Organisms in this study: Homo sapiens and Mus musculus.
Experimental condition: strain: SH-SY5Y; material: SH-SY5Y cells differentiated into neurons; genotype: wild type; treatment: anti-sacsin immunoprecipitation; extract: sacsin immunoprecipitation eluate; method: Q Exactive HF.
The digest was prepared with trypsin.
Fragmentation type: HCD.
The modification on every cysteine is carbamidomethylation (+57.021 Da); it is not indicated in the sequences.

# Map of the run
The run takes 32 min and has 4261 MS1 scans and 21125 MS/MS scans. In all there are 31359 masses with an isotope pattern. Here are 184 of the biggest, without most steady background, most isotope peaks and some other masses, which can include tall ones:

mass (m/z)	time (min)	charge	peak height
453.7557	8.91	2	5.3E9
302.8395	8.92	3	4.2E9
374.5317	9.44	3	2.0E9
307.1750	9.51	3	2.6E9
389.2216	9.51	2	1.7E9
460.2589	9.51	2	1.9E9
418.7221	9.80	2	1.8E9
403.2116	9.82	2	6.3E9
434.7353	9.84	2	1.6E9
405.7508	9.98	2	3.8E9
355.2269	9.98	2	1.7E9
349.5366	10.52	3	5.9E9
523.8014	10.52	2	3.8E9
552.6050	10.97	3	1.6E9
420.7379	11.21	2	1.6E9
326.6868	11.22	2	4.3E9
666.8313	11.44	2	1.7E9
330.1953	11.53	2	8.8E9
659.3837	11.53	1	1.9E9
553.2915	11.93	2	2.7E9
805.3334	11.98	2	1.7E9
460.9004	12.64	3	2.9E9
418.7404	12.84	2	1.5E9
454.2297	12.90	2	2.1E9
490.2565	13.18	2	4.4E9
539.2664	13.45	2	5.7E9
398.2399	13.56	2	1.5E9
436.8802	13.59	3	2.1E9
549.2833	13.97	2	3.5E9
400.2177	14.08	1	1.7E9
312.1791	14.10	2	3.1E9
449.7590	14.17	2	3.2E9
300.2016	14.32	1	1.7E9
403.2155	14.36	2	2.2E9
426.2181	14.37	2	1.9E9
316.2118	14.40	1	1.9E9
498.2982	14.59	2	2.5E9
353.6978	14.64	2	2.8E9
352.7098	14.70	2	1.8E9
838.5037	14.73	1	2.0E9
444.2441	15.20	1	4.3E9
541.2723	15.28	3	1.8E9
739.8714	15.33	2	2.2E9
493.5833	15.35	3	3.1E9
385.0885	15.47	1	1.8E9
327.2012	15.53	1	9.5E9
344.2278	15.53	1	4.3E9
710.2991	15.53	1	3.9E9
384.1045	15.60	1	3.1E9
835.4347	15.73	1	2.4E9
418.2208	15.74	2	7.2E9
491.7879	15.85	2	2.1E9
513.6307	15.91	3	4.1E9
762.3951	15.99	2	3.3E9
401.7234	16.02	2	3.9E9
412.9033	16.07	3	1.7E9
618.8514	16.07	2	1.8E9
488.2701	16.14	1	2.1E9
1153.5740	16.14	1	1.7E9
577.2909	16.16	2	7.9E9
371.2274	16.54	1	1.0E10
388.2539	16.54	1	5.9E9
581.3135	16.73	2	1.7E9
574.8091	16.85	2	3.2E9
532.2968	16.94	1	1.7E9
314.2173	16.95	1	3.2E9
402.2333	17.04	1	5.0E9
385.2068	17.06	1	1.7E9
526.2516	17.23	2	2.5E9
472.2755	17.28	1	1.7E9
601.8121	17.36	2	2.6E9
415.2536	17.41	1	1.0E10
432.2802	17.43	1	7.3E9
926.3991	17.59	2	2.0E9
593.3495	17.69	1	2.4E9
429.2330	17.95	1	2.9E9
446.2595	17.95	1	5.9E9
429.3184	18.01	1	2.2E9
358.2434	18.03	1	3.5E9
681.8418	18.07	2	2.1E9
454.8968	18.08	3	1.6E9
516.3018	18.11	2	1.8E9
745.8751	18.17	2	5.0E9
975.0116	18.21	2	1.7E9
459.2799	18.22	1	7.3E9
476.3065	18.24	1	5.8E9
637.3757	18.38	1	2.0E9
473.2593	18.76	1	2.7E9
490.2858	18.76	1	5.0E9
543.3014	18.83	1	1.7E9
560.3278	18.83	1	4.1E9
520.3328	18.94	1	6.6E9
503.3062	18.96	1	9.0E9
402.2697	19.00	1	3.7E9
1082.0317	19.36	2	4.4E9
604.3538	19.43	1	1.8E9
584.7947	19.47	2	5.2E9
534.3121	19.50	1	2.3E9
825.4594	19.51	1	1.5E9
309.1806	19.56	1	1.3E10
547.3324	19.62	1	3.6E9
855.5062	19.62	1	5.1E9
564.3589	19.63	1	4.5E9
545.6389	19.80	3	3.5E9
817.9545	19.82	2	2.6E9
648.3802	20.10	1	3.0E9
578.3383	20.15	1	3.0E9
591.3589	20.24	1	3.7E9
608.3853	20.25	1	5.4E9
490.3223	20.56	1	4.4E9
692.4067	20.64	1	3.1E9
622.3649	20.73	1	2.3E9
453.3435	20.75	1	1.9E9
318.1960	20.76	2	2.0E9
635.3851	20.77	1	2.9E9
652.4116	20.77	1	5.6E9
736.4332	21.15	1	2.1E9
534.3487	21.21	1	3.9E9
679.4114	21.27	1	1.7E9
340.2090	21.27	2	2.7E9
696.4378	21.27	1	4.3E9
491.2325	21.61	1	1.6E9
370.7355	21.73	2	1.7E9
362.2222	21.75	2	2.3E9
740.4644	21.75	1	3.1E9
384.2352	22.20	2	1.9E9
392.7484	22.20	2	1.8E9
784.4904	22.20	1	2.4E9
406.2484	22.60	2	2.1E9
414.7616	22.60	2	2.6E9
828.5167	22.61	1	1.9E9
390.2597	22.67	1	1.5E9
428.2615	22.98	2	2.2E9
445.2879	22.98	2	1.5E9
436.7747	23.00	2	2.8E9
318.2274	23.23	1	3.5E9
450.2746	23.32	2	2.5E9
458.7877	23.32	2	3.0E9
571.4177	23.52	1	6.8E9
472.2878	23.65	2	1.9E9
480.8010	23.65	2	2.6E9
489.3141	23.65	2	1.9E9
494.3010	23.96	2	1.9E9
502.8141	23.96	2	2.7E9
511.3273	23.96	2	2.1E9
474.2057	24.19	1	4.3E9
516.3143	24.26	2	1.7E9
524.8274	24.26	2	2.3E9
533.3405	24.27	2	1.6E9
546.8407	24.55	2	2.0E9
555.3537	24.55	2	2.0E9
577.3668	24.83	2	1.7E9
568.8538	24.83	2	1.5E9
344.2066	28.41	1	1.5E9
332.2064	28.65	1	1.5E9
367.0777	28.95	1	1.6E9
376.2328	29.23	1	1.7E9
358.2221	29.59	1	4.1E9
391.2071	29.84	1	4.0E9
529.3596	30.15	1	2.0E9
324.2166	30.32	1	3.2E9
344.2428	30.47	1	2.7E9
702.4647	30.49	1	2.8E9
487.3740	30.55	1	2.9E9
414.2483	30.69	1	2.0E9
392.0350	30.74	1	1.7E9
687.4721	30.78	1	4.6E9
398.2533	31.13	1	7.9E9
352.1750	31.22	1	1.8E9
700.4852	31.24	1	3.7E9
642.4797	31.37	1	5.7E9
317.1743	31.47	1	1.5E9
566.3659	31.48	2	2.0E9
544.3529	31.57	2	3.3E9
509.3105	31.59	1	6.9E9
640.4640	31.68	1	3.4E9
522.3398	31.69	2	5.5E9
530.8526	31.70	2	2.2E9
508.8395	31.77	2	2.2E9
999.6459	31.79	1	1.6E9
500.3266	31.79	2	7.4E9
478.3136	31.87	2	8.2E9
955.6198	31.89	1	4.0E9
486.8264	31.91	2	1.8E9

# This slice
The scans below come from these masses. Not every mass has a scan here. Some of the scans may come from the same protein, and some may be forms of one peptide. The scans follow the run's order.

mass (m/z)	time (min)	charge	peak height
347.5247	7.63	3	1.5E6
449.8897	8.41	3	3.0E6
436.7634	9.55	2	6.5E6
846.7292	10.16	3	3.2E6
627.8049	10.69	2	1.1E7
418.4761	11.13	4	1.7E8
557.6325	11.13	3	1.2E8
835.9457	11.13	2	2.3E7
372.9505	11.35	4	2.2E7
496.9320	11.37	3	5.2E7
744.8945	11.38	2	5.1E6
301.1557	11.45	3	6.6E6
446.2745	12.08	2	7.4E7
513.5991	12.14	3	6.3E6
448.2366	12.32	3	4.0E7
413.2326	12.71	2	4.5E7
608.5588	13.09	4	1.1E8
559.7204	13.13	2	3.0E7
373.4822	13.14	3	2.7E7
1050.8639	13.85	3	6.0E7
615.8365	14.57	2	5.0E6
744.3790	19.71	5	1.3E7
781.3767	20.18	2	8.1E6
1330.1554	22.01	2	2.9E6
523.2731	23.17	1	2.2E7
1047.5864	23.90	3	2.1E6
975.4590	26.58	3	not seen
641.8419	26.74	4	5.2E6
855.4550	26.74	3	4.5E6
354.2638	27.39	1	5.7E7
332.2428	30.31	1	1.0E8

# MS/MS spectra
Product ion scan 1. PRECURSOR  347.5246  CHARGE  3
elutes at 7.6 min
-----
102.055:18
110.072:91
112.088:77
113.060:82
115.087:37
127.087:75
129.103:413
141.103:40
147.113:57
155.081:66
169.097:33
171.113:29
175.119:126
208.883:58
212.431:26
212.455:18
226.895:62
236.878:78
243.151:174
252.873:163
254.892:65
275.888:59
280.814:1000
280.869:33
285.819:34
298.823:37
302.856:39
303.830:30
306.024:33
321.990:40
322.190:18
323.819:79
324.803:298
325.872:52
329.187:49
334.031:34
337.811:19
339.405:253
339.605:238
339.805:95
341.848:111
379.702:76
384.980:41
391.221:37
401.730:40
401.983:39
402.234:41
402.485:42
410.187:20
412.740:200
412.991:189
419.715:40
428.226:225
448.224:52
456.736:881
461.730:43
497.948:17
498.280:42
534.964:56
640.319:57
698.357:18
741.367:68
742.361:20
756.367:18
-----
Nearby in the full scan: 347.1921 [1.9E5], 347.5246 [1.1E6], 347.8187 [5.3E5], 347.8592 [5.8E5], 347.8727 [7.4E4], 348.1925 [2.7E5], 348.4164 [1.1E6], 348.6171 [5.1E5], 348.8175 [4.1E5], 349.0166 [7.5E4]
Call: KGPTGDRGPR [99%]
Assignments:
175.119 → y(1)
243.151 → y(4)²⁺
379.702 → y(7)²⁺
428.226 → y(8)²⁺
285.819 → y(8)³⁺
456.736 → y(9)²⁺
640.319 → y(6)-NH3
741.367 → y(7)-NH3
419.715 → y(8)-NH3²⁺
448.224 → y(9)-NH3²⁺
169.097 → b(2)-NH3
341.848 → p-NH3³⁺
112.088 → R-NH3 immonium

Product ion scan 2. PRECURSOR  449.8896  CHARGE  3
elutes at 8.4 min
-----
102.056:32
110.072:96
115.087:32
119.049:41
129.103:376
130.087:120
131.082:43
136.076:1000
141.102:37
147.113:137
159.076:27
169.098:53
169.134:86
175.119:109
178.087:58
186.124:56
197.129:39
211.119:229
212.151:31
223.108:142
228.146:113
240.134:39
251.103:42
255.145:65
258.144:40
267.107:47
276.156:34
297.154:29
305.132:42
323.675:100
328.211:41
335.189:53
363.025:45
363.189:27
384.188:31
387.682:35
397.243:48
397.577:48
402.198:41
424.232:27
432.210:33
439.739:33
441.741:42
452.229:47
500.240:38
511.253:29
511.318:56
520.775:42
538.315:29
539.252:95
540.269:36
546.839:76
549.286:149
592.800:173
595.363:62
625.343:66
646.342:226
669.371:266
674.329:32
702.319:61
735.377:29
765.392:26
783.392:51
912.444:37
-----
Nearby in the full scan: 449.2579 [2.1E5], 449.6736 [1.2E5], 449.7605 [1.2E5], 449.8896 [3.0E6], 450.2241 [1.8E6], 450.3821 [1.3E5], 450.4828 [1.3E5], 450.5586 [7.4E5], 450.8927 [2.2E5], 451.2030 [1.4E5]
Call: YSGKEHPVSSEK [99%]
Assignments:
147.113 → y(1)
276.156 → y(2)
363.189 → y(3)
549.286 → y(5)
646.342 → y(6)
323.675 → y(6)²⁺
912.444 → y(8)
520.775 → y(9)²⁺
592.800 → y(11)²⁺
251.103 → b(2)
702.319 → b(6)
129.103 → y(1)-H2O
130.087 → y(1)-NH3
258.144 → y(2)-H2O
432.210 → y(4)-H2O
765.392 → y(7)-H2O
223.108 → a(2)
674.329 → p²⁺
169.134 → PV-CO internal
186.124 → GK internal
197.129 → PV internal
267.107 → EH internal
402.198 → SGKE internal
452.229 → GKEH internal
500.240 → PVSSE internal
102.056 → E immonium
110.072 → H immonium
136.076 → Y immonium

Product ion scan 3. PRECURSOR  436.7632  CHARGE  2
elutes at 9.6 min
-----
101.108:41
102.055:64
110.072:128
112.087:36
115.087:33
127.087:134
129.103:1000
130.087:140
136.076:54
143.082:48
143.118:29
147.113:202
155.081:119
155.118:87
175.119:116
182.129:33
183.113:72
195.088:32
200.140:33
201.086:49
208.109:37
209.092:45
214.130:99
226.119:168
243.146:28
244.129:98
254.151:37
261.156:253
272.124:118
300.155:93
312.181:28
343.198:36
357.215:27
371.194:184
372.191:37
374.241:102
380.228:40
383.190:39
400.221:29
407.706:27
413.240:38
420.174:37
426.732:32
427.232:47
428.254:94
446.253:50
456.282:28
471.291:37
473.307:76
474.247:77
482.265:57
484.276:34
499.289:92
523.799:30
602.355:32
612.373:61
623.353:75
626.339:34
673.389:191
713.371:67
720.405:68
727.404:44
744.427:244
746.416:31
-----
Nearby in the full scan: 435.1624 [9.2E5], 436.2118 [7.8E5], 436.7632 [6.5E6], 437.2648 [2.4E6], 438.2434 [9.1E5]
Call: KAAEVLNK [99%]
Assignments:
147.113 → y(1)
261.156 → y(2)
374.241 → y(3)
473.307 → y(4)
602.355 → y(5)
673.389 → y(6)
744.427 → y(7)
200.140 → b(2)
400.221 → b(4)
499.289 → b(5)
612.373 → b(6)
129.103 → y(1)-H2O
130.087 → y(1)-NH3
243.146 → y(2)-H2O
244.129 → y(2)-NH3
357.215 → y(3)-NH3
456.282 → y(4)-NH3
727.404 → y(7)-NH3
182.129 → b(2)-H2O
183.113 → b(2)-NH3
254.151 → b(3)-NH3
383.190 → b(4)-NH3
482.265 → b(5)-NH3
101.108 → a(1)
471.291 → a(5)
428.254 → p-NH3²⁺
272.124 → AAE internal
300.155 → AEV internal
371.194 → AAEV internal
413.240 → AEVL internal
102.055 → E immonium

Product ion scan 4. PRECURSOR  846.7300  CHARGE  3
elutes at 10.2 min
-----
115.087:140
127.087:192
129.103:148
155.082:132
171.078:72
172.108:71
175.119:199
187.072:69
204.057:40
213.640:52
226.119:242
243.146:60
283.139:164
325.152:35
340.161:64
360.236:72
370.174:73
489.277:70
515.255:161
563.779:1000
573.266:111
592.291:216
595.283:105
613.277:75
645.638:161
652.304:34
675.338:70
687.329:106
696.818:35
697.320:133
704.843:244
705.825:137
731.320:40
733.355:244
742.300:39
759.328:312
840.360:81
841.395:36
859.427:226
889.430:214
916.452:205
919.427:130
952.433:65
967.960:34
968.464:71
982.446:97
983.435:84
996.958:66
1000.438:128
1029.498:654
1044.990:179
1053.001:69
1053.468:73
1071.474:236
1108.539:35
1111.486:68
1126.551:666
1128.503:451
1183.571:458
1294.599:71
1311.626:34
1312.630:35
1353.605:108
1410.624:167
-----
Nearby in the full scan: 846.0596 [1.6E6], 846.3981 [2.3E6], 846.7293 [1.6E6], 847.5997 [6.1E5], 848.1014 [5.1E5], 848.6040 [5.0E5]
Call: GESGNKGEPGSVGAQGPP(ox)GPSGEEGKR [90%]
Assignments:
175.119 → y(1)
360.236 → y(3)
489.277 → y(4)
675.338 → y(6)
859.427 → y(8)
916.452 → y(9)
1029.498 → y(10)
515.255 → y(10)²⁺
1126.551 → y(11)
563.779 → y(11)²⁺
1183.571 → y(12)
592.291 → y(12)²⁺
1311.626 → y(13)
187.072 → b(2)
573.266 → b(6)
759.328 → b(8)
1000.438 → b(11)
172.108 → y(3)-NH3²⁺
1108.539 → y(11)-H2O
1294.599 → y(13)-NH3
742.300 → b(8)-NH3
952.433 → b(22)-NH3²⁺
127.087 → PG-CO internal
155.082 → PG internal
171.078 → P(ox)G internal
243.146 → NK internal
283.139 → QGP internal
325.152 → GPP(ox)G internal
1312.630 → y(13) 13C

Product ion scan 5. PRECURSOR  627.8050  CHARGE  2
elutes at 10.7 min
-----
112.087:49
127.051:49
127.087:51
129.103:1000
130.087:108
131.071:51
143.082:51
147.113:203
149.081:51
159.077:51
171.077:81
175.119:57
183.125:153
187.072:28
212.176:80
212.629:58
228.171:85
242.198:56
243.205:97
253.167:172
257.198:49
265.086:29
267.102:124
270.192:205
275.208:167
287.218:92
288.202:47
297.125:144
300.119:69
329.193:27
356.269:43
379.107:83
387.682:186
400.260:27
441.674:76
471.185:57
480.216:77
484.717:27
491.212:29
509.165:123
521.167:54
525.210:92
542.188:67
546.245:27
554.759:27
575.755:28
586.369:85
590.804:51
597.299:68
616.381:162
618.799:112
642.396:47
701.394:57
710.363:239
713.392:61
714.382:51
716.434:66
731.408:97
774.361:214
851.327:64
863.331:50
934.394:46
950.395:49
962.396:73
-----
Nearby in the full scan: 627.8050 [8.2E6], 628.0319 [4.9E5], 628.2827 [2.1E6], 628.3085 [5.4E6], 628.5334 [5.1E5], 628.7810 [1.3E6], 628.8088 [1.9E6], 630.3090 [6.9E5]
Call: LRSEIDNVKK plus an iron(III) ion in place of three protons (+52.911 Da), site not determined [40%]
Assignments:
147.113 → y(1)
275.208 → y(2)
270.192 → b(2)
554.759 → b(9)²⁺
129.103 → y(1)-H2O
130.087 → y(1)-NH3
257.198 → y(2)-H2O
356.269 → y(3)-H2O
253.167 → b(2)-NH3
863.331 → b(7)-H2O
962.396 → b(8)-H2O
546.245 → b(9)-NH3²⁺
242.198 → a(2)
618.799 → p-H2O²⁺
112.087 → R-NH3 immonium

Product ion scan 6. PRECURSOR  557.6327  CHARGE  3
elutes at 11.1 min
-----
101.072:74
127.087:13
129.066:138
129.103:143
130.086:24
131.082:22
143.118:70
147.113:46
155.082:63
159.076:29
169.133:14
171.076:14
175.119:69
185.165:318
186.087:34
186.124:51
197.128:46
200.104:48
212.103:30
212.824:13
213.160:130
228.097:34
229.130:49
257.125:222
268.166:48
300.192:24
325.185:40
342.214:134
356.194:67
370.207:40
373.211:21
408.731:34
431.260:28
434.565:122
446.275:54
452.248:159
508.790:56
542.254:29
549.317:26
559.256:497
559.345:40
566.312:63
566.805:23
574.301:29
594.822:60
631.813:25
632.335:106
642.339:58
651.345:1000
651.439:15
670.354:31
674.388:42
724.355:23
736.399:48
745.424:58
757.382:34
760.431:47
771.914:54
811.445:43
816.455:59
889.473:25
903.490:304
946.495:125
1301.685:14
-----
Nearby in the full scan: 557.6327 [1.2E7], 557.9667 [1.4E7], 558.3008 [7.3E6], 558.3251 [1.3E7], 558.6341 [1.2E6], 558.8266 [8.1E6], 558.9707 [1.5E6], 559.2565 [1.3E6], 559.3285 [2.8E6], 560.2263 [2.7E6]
Call: GAAGIP(ox)GGKGEKGETGLR [90%]
Assignments:
175.119 → y(1)
446.275 → y(4)
632.335 → y(6)
760.431 → y(7)
889.473 → y(8)
946.495 → y(9)
566.312 → y(11)²⁺
594.822 → y(12)²⁺
1301.685 → y(13)
651.345 → y(13)²⁺
736.399 → y(15)²⁺
771.914 → y(16)²⁺
129.066 → b(2)
200.104 → b(3)
257.125 → b(4)
370.207 → b(5)
642.339 → y(13)-H2O²⁺
101.072 → a(2)
229.130 → a(4)
342.214 → a(5)
131.082 → TG-CO internal
159.076 → TG internal
171.076 → P(ox)G internal
186.124 → GK internal
228.097 → P(ox)GG internal
356.194 → P(ox)GGK internal
542.254 → P(ox)GGKGE internal

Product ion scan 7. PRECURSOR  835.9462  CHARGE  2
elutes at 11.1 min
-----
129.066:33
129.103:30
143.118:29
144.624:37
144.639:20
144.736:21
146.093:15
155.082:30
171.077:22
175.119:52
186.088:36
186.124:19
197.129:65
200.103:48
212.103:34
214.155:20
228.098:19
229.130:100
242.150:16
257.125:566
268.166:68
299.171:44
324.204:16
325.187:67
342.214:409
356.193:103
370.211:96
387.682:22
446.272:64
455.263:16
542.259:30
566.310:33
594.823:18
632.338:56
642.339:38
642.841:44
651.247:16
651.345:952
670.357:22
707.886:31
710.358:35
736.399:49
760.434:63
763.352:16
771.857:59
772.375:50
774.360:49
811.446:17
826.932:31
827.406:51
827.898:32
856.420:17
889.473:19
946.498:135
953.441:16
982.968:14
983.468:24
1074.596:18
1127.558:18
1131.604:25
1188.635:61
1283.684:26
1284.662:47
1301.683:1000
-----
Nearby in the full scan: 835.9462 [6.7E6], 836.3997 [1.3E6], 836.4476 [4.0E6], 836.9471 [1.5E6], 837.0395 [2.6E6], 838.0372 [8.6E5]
The same neutral mass as scan 6, at another charge and at about the same time. The peaks in common include that scan's y(7), y(8), y(9), y(11)²⁺, y(12)²⁺, y(13), y(13)²⁺ and y(15)²⁺.
Call: GAAGIP(ox)GGKGEKGETGLR [90%]
Assignments:
175.119 → y(1)
446.272 → y(4)
632.338 → y(6)
760.434 → y(7)
889.473 → y(8)
946.498 → y(9)
1074.596 → y(10)
1131.604 → y(11)
566.310 → y(11)²⁺
1188.635 → y(12)
594.823 → y(12)²⁺
1301.683 → y(13)
651.345 → y(13)²⁺
707.886 → y(14)²⁺
736.399 → y(15)²⁺
129.066 → b(2)
200.103 → b(3)
257.125 → b(4)
370.211 → b(5)
1283.684 → y(13)-H2O
1284.662 → y(13)-NH3
642.339 → y(13)-H2O²⁺
229.130 → a(4)
342.214 → a(5)
826.932 → p-H2O²⁺
171.077 → P(ox)G internal
186.124 → GK internal
228.098 → P(ox)GG internal
242.150 → AGI internal
356.193 → P(ox)GGK internal
542.259 → P(ox)GGKGE internal
642.841 → y(13)-H2O²⁺ 13C

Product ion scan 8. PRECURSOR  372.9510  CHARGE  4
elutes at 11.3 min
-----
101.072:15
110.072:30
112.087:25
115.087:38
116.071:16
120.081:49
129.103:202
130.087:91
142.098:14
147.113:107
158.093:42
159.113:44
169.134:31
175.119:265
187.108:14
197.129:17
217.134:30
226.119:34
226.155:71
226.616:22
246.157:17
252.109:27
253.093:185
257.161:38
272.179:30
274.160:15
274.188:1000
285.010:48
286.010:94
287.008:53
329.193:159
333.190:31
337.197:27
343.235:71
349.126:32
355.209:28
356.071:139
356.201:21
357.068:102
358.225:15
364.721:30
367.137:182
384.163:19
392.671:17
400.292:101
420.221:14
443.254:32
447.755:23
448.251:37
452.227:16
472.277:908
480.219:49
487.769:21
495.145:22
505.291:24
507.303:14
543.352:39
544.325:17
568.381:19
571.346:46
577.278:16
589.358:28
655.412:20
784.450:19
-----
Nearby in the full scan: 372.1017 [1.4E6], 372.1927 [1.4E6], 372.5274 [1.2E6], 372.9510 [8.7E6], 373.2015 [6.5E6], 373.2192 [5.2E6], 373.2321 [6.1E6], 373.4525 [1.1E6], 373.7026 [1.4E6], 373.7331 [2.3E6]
Call: DHNIPQESPKPVK [99%]
Assignments:
147.113 → y(1)
343.235 → y(3)
568.381 → y(5)
655.412 → y(6)
784.450 → y(7)
505.291 → y(9)²⁺
337.197 → y(9)³⁺
253.093 → b(2)
367.137 → b(3)
480.219 → b(4)
577.278 → b(5)
129.103 → y(1)-H2O
130.087 → y(1)-NH3
447.755 → y(8)-H2O²⁺
448.251 → y(8)-NH3²⁺
349.126 → b(3)-H2O
452.227 → a(4)
101.072 → Q immonium
110.072 → H immonium

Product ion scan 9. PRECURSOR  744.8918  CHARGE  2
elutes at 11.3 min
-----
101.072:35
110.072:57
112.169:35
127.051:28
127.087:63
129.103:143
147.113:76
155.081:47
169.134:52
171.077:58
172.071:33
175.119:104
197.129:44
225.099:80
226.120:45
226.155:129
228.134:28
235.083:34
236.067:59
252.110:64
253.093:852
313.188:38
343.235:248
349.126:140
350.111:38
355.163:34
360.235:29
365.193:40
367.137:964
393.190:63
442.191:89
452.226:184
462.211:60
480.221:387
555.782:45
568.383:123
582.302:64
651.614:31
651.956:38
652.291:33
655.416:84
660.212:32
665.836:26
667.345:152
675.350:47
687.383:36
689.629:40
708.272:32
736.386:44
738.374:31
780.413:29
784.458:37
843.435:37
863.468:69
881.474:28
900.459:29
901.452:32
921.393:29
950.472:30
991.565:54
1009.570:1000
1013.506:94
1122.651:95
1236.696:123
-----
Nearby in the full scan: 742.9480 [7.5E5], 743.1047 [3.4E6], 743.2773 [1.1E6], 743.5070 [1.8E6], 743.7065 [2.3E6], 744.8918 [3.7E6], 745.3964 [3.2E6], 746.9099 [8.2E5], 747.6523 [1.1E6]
Same neutral mass as scan 8, at another charge and at about the same time. Shared peaks include scan 8's b(2), b(3), b(4), y(1), y(3), y(5), y(6) and y(7).
Call: DHNIPQESPKPVK [99%]
Assignments:
147.113 → y(1)
343.235 → y(3)
568.383 → y(5)
655.416 → y(6)
784.458 → y(7)
1009.570 → y(9)
1122.651 → y(10)
1236.696 → y(11)
687.383 → y(12)²⁺
253.093 → b(2)
367.137 → b(3)
480.221 → b(4)
129.103 → y(1)-H2O
991.565 → y(9)-H2O
235.083 → b(2)-H2O
349.126 → b(3)-H2O
350.111 → b(3)-NH3
462.211 → b(4)-H2O
225.099 → a(2)
452.226 → a(4)
736.386 → p-NH3²⁺
169.134 → PV-CO internal
197.129 → PV internal
226.120 → PQ internal
226.155 → PK internal
228.134 → NI internal
252.110 → HN internal
313.188 → SPK internal
355.163 → PQE internal
365.193 → HNI internal
442.191 → PQES internal
667.345 → PQESPK internal
101.072 → Q immonium
110.072 → H immonium

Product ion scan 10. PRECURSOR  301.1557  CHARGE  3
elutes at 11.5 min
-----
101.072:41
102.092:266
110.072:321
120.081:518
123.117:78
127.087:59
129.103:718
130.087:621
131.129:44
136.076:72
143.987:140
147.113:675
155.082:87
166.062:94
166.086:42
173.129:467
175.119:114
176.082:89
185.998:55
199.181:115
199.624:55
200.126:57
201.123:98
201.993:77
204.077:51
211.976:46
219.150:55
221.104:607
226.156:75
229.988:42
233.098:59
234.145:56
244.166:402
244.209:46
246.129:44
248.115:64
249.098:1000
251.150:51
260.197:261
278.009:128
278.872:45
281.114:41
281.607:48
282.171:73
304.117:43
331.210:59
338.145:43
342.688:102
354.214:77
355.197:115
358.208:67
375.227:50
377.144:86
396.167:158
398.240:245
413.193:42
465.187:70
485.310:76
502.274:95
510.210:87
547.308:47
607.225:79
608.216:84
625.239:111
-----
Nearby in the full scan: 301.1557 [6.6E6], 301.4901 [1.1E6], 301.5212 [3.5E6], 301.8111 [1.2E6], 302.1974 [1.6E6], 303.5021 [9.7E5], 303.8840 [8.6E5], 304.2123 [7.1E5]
Call: QHFNDLK [90%]
Assignments:
147.113 → y(1)
260.197 → y(2)
375.227 → y(3)
413.193 → b(3)
129.103 → y(1)-H2O
130.087 → y(1)-NH3
248.115 → b(2)-H2O
249.098 → b(2)-NH3
396.167 → b(3)-NH3
510.210 → b(4)-NH3
625.239 → b(5)-NH3
101.072 → a(1)
377.144 → FND internal
110.072 → H immonium
120.081 → F immonium

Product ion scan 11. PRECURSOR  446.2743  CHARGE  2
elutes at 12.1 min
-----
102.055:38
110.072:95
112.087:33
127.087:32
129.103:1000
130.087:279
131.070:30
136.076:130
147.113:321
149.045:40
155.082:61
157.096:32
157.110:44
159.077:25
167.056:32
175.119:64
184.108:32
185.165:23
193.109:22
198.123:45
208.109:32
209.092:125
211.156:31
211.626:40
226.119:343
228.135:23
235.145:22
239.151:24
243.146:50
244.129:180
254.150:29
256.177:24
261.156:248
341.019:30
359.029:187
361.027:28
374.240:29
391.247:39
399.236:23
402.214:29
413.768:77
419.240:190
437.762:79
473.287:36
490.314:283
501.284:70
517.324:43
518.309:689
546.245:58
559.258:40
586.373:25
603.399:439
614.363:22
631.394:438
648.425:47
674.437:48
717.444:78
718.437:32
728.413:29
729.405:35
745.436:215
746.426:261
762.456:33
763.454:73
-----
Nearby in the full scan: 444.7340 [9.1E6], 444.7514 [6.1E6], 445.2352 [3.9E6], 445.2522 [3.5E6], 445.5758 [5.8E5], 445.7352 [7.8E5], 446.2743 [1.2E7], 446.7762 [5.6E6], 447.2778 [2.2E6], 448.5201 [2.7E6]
Call: RVYVINK [99%]
Assignments:
147.113 → y(1)
261.156 → y(2)
374.240 → y(3)
256.177 → b(2)
419.240 → b(3)
518.309 → b(4)
631.394 → b(5)
745.436 → b(6)
129.103 → y(1)-H2O
130.087 → y(1)-NH3
243.146 → y(2)-H2O
244.129 → y(2)-NH3
239.151 → b(2)-NH3
402.214 → b(3)-NH3
501.284 → b(4)-NH3
614.363 → b(5)-NH3
728.413 → b(6)-NH3
391.247 → a(3)
490.314 → a(4)
603.399 → a(5)
717.444 → a(6)
437.762 → p-NH3²⁺
228.135 → IN internal
112.087 → R-NH3 immonium
136.076 → Y immonium

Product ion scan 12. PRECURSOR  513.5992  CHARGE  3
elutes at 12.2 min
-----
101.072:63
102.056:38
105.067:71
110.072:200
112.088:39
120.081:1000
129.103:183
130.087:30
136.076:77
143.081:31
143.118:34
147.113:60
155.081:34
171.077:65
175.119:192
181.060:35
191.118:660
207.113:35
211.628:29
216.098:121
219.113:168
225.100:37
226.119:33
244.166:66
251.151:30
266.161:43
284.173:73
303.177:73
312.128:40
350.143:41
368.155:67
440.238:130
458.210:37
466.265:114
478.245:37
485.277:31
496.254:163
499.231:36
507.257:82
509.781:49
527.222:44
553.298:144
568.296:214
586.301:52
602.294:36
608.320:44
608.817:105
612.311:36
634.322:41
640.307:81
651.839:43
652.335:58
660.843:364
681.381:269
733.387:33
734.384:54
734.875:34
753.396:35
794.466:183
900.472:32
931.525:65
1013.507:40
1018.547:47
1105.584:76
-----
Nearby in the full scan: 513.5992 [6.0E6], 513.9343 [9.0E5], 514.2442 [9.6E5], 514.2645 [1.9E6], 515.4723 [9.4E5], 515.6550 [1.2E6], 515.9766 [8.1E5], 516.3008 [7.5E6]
Call: AFSQSSHLIQHQR [99%]
Assignments:
175.119 → y(1)
303.177 → y(2)
440.238 → y(3)
568.296 → y(4)
681.381 → y(5)
794.466 → y(6)
931.525 → y(7)
466.265 → y(7)²⁺
1018.547 → y(8)
509.781 → y(8)²⁺
1105.584 → y(9)
553.298 → y(9)²⁺
660.843 → y(11)²⁺
734.384 → y(12)²⁺
219.113 → b(2)
608.320 → y(10)-H2O²⁺
608.817 → y(10)-NH3²⁺
651.839 → y(11)-H2O²⁺
652.335 → y(11)-NH3²⁺
191.118 → a(2)
216.098 → SQ internal
225.100 → SH internal
251.151 → HL internal
312.128 → SSH internal
101.072 → Q immonium
110.072 → H immonium
112.088 → R-NH3 immonium
120.081 → F immonium

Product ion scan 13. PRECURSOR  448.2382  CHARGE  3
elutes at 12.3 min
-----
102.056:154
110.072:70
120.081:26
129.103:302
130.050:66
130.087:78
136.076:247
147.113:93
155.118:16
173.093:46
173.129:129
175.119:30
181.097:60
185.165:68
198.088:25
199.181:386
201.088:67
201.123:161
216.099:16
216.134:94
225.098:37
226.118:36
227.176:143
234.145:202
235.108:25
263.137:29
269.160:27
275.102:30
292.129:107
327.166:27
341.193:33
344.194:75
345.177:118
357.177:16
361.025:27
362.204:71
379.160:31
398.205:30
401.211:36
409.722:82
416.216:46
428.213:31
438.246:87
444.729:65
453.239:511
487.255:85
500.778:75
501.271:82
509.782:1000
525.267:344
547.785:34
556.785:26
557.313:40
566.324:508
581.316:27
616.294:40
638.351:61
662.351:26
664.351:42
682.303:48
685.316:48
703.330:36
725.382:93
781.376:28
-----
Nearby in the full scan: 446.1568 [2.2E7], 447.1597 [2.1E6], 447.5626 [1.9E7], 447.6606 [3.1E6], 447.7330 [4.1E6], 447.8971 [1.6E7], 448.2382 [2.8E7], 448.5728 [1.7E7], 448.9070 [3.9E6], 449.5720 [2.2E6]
Call: TEFAGAKFKESK [25%] or VQEPALPGEICK isolated at M+2 [25%]
The fragments do not clearly separate these candidates.
Assignments (first sequence):
147.113 → y(1)
234.145 → y(2)
638.351 → y(5)
129.103 → y(1)-H2O
130.087 → y(1)-NH3
216.134 → y(2)-H2O
345.177 → y(3)-H2O
173.093 → y(3)-H2O²⁺
102.056 → E immonium
120.081 → F immonium

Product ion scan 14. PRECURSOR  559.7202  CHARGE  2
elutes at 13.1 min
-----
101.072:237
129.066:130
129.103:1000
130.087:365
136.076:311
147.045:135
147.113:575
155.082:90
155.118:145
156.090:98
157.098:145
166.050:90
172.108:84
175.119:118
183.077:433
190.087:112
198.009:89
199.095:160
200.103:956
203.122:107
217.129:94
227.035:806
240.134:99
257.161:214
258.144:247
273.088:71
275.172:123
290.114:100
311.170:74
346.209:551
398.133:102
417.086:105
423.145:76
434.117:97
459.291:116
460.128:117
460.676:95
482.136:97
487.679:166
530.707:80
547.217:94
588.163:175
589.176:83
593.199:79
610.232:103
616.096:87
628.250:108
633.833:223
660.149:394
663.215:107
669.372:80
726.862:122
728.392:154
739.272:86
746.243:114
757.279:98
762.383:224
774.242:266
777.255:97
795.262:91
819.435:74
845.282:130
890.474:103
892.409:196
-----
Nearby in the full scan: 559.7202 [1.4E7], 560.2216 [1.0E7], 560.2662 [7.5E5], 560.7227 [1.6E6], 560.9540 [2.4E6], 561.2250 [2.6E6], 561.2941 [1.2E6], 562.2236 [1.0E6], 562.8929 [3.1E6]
Call: AQYEDIAQK with an iron(III) ion in place of three protons (+52.911 Da) (unlocalised) [90%]
Assignments:
147.113 → y(1)
275.172 → y(2)
346.209 → y(3)
459.291 → y(4)
200.103 → b(2)
660.149 → b(5)
129.103 → y(1)-H2O
130.087 → y(1)-NH3
257.161 → y(2)-H2O
258.144 → y(2)-NH3
183.077 → b(2)-NH3
172.108 → a(2)
101.072 → Q immonium
136.076 → Y immonium

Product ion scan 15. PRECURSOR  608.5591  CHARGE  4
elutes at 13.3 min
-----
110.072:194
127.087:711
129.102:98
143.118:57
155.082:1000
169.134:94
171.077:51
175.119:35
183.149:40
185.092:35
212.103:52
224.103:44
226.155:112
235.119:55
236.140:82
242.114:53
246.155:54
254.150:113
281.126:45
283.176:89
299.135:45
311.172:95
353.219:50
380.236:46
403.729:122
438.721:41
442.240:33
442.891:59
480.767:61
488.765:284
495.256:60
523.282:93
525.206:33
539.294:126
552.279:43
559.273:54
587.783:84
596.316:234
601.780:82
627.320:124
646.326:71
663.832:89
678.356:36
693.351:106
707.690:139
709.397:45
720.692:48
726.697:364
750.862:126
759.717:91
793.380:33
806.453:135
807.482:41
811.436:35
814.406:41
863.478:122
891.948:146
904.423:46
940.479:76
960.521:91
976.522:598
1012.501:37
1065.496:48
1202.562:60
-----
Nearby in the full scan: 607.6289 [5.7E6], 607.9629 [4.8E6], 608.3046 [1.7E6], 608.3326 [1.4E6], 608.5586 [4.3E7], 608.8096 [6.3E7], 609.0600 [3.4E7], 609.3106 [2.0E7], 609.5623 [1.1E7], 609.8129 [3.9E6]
Call: GPVGPSGPPGKDGTSGHPGPIGPPGPR isolated at M+2 [35%]
Assignments:
175.119 → y(1)
155.082 → b(2)
254.150 → b(3)
311.172 → b(4)
495.256 → b(6)
552.279 → b(7)
236.140 → b(3)-H2O
127.087 → a(2)
226.155 → a(3)
283.176 → a(4)
224.103 → GPS-H2O internal
242.114 → GPS internal
299.135 → GPSG internal
110.072 → H immonium

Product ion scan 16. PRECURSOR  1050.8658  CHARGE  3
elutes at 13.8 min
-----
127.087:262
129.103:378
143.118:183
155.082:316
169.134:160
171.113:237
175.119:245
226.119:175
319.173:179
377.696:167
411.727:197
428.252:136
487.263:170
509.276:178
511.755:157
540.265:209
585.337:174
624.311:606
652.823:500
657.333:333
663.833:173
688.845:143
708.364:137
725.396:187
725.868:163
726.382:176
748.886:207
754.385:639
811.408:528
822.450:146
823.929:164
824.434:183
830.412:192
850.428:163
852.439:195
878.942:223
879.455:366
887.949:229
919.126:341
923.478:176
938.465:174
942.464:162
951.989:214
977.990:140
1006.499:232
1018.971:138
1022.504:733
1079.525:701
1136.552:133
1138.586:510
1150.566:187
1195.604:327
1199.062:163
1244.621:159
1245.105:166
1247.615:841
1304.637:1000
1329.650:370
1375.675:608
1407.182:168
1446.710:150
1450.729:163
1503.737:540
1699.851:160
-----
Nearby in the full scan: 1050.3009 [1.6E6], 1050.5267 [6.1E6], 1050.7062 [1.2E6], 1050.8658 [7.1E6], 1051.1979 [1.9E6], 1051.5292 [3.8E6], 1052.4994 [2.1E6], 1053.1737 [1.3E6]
Call: GTKGPKGEN(-nh3)GIVGPTGSVGAAGPSGPNGPPGPVGSR [20%] or GTKGPKGENGIVGPTGSVGAAGPSGPN(-nh3)GPPGPVGSR [10%]
The fragments leave the site open.
Assignments (first sequence):
175.119 → y(1)
319.173 → y(3)
887.949 → y(21)²⁺
938.465 → b(22)²⁺
1699.851 → y(20)-H2O
850.428 → y(20)-H2O²⁺
878.942 → y(21)-H2O²⁺
1006.499 → y(24)-H2O²⁺
708.364 → b(16)-H2O²⁺
1503.737 → b(17)-NH3
830.412 → b(19)-NH3²⁺
977.990 → b(23)-H2O²⁺

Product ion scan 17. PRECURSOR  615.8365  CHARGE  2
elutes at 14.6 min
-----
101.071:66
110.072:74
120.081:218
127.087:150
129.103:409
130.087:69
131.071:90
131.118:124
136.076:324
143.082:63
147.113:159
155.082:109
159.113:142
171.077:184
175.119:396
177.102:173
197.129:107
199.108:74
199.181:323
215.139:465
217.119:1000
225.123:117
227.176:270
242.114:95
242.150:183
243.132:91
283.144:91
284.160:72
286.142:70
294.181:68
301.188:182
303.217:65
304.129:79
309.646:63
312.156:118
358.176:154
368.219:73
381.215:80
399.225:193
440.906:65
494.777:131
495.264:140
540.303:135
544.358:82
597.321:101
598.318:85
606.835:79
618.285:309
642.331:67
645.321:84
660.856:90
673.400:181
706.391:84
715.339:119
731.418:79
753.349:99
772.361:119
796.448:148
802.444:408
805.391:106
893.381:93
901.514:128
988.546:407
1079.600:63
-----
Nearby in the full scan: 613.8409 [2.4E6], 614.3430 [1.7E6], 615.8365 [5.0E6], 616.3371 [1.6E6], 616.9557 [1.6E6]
Call: ELSVEEQIKR [95%]
Assignments:
175.119 → y(1)
303.217 → y(2)
544.358 → y(4)
673.400 → y(5)
802.444 → y(6)
901.514 → y(7)
988.546 → y(8)
494.777 → y(8)²⁺
243.132 → b(2)
225.123 → b(2)-H2O
312.156 → b(3)-H2O
215.139 → a(2)
606.835 → p-H2O²⁺
101.071 → Q immonium

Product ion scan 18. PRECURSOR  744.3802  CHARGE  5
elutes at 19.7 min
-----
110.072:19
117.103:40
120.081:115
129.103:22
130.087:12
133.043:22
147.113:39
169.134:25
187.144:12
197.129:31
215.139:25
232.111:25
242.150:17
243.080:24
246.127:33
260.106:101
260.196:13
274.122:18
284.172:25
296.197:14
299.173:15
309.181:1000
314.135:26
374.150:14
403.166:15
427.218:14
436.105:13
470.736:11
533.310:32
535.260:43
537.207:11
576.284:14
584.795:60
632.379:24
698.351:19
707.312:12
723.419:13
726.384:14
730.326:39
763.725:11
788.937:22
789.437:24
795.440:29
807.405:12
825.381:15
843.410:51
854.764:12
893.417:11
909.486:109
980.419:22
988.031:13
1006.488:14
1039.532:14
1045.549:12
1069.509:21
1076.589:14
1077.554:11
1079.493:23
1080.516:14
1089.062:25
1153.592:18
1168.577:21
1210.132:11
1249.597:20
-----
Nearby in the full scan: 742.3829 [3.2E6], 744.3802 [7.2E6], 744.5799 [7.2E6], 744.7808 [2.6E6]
Call: LTSDPTDIPVVCLESDNGNIMIQKHDGITVAVHK isolated at M+1 [90%]
Assignments:
147.113 → y(1)
284.172 → y(2)
1076.589 → y(10)
723.419 → y(13)²⁺
788.937 → y(14)²⁺
988.031 → y(18)²⁺
1045.549 → y(19)²⁺
1089.062 → y(20)²⁺
726.384 → y(20)³⁺
1153.592 → y(21)²⁺
1210.132 → y(22)²⁺
215.139 → b(2)
730.326 → b(7)
843.410 → b(8)
1039.532 → b(10)
129.103 → y(1)-H2O
130.087 → y(1)-NH3
197.129 → b(2)-H2O
187.144 → a(2)
110.072 → H immonium
133.043 → C(cam) immonium
789.437 → y(14)²⁺ 13C

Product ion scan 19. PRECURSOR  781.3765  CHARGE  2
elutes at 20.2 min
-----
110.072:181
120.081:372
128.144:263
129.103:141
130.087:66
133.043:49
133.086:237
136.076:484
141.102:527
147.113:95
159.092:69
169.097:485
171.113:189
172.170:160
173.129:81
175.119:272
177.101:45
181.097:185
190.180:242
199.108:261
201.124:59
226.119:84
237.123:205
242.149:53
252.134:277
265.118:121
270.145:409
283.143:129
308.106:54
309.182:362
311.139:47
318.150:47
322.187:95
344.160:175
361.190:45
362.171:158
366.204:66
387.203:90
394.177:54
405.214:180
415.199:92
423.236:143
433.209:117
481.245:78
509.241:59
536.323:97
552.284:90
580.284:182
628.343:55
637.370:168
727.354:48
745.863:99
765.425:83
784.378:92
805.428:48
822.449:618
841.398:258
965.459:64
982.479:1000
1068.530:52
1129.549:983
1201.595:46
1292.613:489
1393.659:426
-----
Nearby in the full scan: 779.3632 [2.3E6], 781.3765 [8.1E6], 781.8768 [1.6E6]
Call: APTYFCGQTLTFR [99%]
Assignments:
175.119 → y(1)
322.187 → y(2)
423.236 → y(3)
536.323 → y(4)
637.370 → y(5)
765.425 → y(6)
822.449 → y(7)
982.479 → y(8)
1129.549 → y(9)
1292.613 → y(10)
1393.659 → y(11)
745.863 → y(12)²⁺
169.097 → b(2)
270.145 → b(3)
433.209 → b(4)
580.284 → b(5)
805.428 → y(7)-NH3
965.459 → y(8)-NH3
252.134 → b(3)-H2O
415.199 → b(4)-H2O
141.102 → a(2)
242.149 → a(3)
405.214 → a(4)
552.284 → a(5)
171.113 → PT-CO internal
181.097 → PT-H2O internal
199.108 → PT internal
237.123 → TY-CO internal
265.118 → TY internal
283.143 → YF-CO internal
308.106 → FC internal
311.139 → YF internal
344.160 → PTY-H2O internal
362.171 → PTY internal
509.241 → PTYF internal
120.081 → F immonium
133.043 → C(cam) immonium
136.076 → Y immonium

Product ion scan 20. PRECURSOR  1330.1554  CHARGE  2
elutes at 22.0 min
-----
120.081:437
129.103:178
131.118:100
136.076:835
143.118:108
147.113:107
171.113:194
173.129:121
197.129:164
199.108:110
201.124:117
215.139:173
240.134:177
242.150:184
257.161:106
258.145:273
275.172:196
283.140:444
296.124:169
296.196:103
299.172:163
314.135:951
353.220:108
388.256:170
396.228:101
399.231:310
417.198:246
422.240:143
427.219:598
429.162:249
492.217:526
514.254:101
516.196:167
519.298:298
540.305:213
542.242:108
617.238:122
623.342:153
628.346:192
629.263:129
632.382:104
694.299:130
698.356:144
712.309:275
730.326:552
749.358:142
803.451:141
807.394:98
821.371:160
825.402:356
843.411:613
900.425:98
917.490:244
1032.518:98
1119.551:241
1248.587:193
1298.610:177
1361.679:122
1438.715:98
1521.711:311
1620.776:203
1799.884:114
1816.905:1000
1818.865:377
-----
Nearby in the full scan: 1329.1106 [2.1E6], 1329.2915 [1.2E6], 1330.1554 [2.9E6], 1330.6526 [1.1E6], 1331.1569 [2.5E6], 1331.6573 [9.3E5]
Call: LTSDPTDIPVVCLESDNGNIMIQK [99%]
Assignments:
147.113 → y(1)
275.172 → y(2)
388.256 → y(3)
519.298 → y(4)
632.382 → y(5)
803.451 → y(7)
917.490 → y(8)
1032.518 → y(9)
1119.551 → y(10)
1248.587 → y(11)
1361.679 → y(12)
1521.711 → y(13)
1620.776 → y(14)
1816.905 → y(16)
215.139 → b(2)
417.198 → b(4)
514.254 → b(5)
730.326 → b(7)
843.411 → b(8)
129.103 → y(1)-H2O
257.161 → y(2)-H2O
258.145 → y(2)-NH3
1799.884 → y(16)-NH3
197.129 → b(2)-H2O
825.402 → b(8)-H2O
171.113 → PT-CO internal
199.108 → PT internal
242.150 → IQ internal
296.124 → DPT-H2O internal
296.196 → PVV internal
314.135 → DPT internal
427.219 → PTDI internal
429.162 → DPTD internal
623.342 → PTDIPV internal
698.356 → PVVCLE internal

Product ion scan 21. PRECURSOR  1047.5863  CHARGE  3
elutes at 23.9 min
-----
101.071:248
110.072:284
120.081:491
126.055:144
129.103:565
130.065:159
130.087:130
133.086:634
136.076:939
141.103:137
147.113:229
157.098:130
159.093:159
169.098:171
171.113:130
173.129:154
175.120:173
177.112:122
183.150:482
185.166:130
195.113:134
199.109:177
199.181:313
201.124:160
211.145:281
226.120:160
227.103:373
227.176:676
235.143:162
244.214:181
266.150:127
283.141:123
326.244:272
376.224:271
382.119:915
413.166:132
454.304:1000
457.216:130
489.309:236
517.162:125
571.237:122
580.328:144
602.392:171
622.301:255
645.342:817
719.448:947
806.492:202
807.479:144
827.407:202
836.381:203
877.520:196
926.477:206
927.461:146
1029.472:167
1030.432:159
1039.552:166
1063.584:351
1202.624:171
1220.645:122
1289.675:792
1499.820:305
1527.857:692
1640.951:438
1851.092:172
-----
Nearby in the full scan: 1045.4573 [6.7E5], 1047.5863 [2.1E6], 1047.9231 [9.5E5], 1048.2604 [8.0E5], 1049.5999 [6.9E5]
Call: ILVYLVQEINRADIPLPEGEASPPAPPLK isolated at M+1 [90%]
Assignments:
147.113 → y(1)
454.304 → y(4)
719.448 → y(7)
806.492 → y(8)
877.520 → y(9)
1063.584 → y(11)
1289.675 → y(13)
645.342 → y(13)²⁺
1499.820 → y(15)
227.176 → b(2)
326.244 → b(3)
489.309 → b(4)
602.392 → b(5)
1527.857 → b(13)
1640.951 → b(14)
1851.092 → b(16)
129.103 → y(1)-H2O
130.087 → y(1)-NH3
199.181 → a(2)
141.103 → PA-CO internal
169.098 → PA internal
183.150 → IP-CO internal
195.113 → PP internal
199.109 → PE-CO internal
211.145 → IP internal
227.103 → PE internal
266.150 → PPA internal
376.224 → LVY internal
413.166 → PEGE internal
457.216 → NRAD internal
571.237 → PEGEAS internal
101.071 → Q immonium
136.076 → Y immonium

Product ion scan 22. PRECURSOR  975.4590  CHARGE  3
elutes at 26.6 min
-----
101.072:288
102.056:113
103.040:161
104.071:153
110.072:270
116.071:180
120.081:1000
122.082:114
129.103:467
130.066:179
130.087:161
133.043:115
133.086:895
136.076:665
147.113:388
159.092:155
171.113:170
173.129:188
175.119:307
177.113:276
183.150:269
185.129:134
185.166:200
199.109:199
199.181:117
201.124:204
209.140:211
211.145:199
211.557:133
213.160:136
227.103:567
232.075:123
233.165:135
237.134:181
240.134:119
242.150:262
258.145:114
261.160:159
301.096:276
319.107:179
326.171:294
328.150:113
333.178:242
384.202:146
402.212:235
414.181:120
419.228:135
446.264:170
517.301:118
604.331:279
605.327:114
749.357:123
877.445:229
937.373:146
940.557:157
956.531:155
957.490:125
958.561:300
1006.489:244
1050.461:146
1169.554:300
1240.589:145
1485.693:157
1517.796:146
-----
Call: SETM(ox)CLAQLFLQSGTAYECLSALGEK isolated at M+1 [90%]
Assignments:
147.113 → y(1)
333.178 → y(3)
446.264 → y(4)
517.301 → y(5)
604.331 → y(6)
877.445 → y(8)
1006.489 → y(9)
1169.554 → y(10)
1240.589 → y(11)
1485.693 → y(14)
937.373 → b(8)
1050.461 → b(9)
129.103 → y(1)-H2O
130.087 → y(1)-NH3
258.145 → y(2)-H2O
130.066 → y(2)-NH3²⁺
242.150 → ALG internal
101.072 → Q immonium
102.056 → E immonium
120.081 → F immonium
133.043 → C(cam) immonium
136.076 → Y immonium

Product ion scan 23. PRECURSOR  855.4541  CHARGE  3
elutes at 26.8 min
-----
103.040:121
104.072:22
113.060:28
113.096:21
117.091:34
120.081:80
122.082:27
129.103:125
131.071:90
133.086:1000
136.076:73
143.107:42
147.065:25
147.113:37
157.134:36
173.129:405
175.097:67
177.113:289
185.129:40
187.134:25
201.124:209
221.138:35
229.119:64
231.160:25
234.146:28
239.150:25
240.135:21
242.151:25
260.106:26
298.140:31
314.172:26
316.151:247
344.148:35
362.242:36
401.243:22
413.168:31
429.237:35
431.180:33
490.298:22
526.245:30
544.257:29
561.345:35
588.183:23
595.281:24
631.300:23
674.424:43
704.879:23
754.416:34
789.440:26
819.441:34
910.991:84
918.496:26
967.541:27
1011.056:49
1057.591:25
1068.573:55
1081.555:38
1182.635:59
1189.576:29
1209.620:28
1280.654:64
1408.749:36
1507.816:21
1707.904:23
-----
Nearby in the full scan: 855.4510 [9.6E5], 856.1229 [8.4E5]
Call: SLDLDSIIAEVKAQYEDIAQKSK [99%]
Assignments:
147.113 → y(1)
234.146 → y(2)
362.242 → y(3)
490.298 → y(4)
561.345 → y(5)
674.424 → y(6)
789.440 → y(7)
918.496 → y(8)
1081.555 → y(9)
1209.620 → y(10)
1280.654 → y(11)
1408.749 → y(12)
704.879 → y(12)²⁺
1507.816 → y(13)
754.416 → y(13)²⁺
1707.904 → y(15)
910.991 → y(16)²⁺
967.541 → y(17)²⁺
1011.056 → y(18)²⁺
1068.573 → y(19)²⁺
1182.635 → y(21)²⁺
201.124 → b(2)
316.151 → b(3)
429.237 → b(4)
544.257 → b(5)
631.300 → b(6)
129.103 → y(1)-H2O
298.140 → b(3)-H2O
526.245 → b(5)-H2O
173.129 → a(2)
401.243 → a(4)
157.134 → IA-CO internal
185.129 → IA internal
229.119 → LD internal
314.172 → IAE internal
344.148 → DLD internal
431.180 → DLDS internal
136.076 → Y immonium

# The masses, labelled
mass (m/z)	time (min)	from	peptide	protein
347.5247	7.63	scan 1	KGPTGDRGPR	Col1a2
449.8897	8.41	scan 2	YSGKEHPVSSEK	GPRIN1
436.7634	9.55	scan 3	KAAEVLNK	HNRNPM
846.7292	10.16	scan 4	GESGNKGEPGSVGAQGPP(ox)GPSGEEGKR	Col1a2
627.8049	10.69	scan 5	LRSEIDNVKK and an iron(III) ion in place of three protons (+52.911 Da), position not fixed by the fragments (only a guess)	KRT1 (or a close relative), a contaminant, if the peptide is right
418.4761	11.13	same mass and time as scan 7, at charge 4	GAAGIP(ox)GGKGEKGETGLR	Col1a2
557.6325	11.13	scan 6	GAAGIP(ox)GGKGEKGETGLR	Col1a2
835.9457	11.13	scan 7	GAAGIP(ox)GGKGEKGETGLR	Col1a2
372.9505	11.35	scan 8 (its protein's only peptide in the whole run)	DHNIPQESPKPVK	MYH10 (or a close relative) (rests on one peptide)
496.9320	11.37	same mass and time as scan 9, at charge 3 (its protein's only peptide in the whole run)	DHNIPQESPKPVK	MYH10 (or a close relative) (rests on one peptide)
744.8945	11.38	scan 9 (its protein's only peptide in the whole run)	DHNIPQESPKPVK	MYH10 (or a close relative) (rests on one peptide)
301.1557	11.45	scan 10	QHFNDLK	CRLF3
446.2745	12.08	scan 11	RVYVINK	MFAP2
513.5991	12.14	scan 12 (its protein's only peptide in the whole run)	AFSQSSHLIQHQR	ZNF3 (rests on one peptide)
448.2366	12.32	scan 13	TEFAGAKFKESK (only a guess)	-
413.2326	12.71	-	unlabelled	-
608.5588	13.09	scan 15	GPVGPSGPPGKDGTSGHPGPIGPPGPR isolated at M+2 (only a guess)	COL3A1, if the peptide is right
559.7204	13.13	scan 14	AQYEDIAQK with an iron(III) ion in place of three protons (+52.911 Da) (unlocalised)	KRT1 (or a close relative), a contaminant
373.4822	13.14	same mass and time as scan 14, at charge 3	AQYEDIAQK + an iron(III) ion in place of three protons (+52.911 Da) (site open)	KRT1 (or a close relative), a contaminant
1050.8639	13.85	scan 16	GTKGPKGEN(-nh3)GIVGPTGSVGAAGPSGPNGPPGPVGSR (only a guess)	Col1a2, if the peptide is right
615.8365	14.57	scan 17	ELSVEEQIKR	LIMA1
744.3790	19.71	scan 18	LTSDPTDIPVVCLESDNGNIMIQKHDGITVAVHK isolated at M+1	LAMTOR5
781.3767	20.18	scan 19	APTYFCGQTLTFR	CRLF3
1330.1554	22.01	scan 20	LTSDPTDIPVVCLESDNGNIMIQK	LAMTOR5
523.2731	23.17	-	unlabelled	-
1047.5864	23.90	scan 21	ILVYLVQEINRADIPLPEGEASPPAPPLK isolated at M+1	ATP6V0A2
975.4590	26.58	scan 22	SETM(ox)CLAQLFLQSGTAYECLSALGEK isolated at M+1	ATP6V0A2
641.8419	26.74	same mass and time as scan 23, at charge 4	SLDLDSIIAEVKAQYEDIAQKSK	KRT1 (or a close relative), a contaminant
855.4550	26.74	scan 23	SLDLDSIIAEVKAQYEDIAQKSK	KRT1 (or a close relative), a contaminant
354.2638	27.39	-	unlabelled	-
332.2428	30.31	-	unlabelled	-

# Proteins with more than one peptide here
- Scans 1, 4, 6 and 7: 3 peptides of Collagen alpha-2(I) chain (Col1a2, Q01149, Mus musculus). These scans cover residues 32-41, 361-387 and 652-669 of its 1372 residues. Scan 16 may belong here too.
- Scans 10 and 19: 2 peptides of Cytokine receptor-like factor 3 (CRLF3, Q8IUI8). These scans cover residues 57-63 and 308-320 of its 442 residues.
- Scans 14 and 23: 2 peptides of Keratin, type II cytoskeletal 1 (KRT1, P04264), a common contaminant. These scans cover residues 344-366 of its 644 residues. 1 of the peptides could also come from a close relative. Scan 5 may belong here too.
- Scans 18 and 20: 2 peptides of Ragulator complex protein LAMTOR5 (LAMTOR5, O43504). These scans cover residues 55-88 of its 91 residues.
- Scans 21 and 22: 2 peptides of V-type proton ATPase 116 kDa subunit a 2 (ATP6V0A2, Q9Y487). These scans cover residues 7-32 and 64-92 of its 856 residues.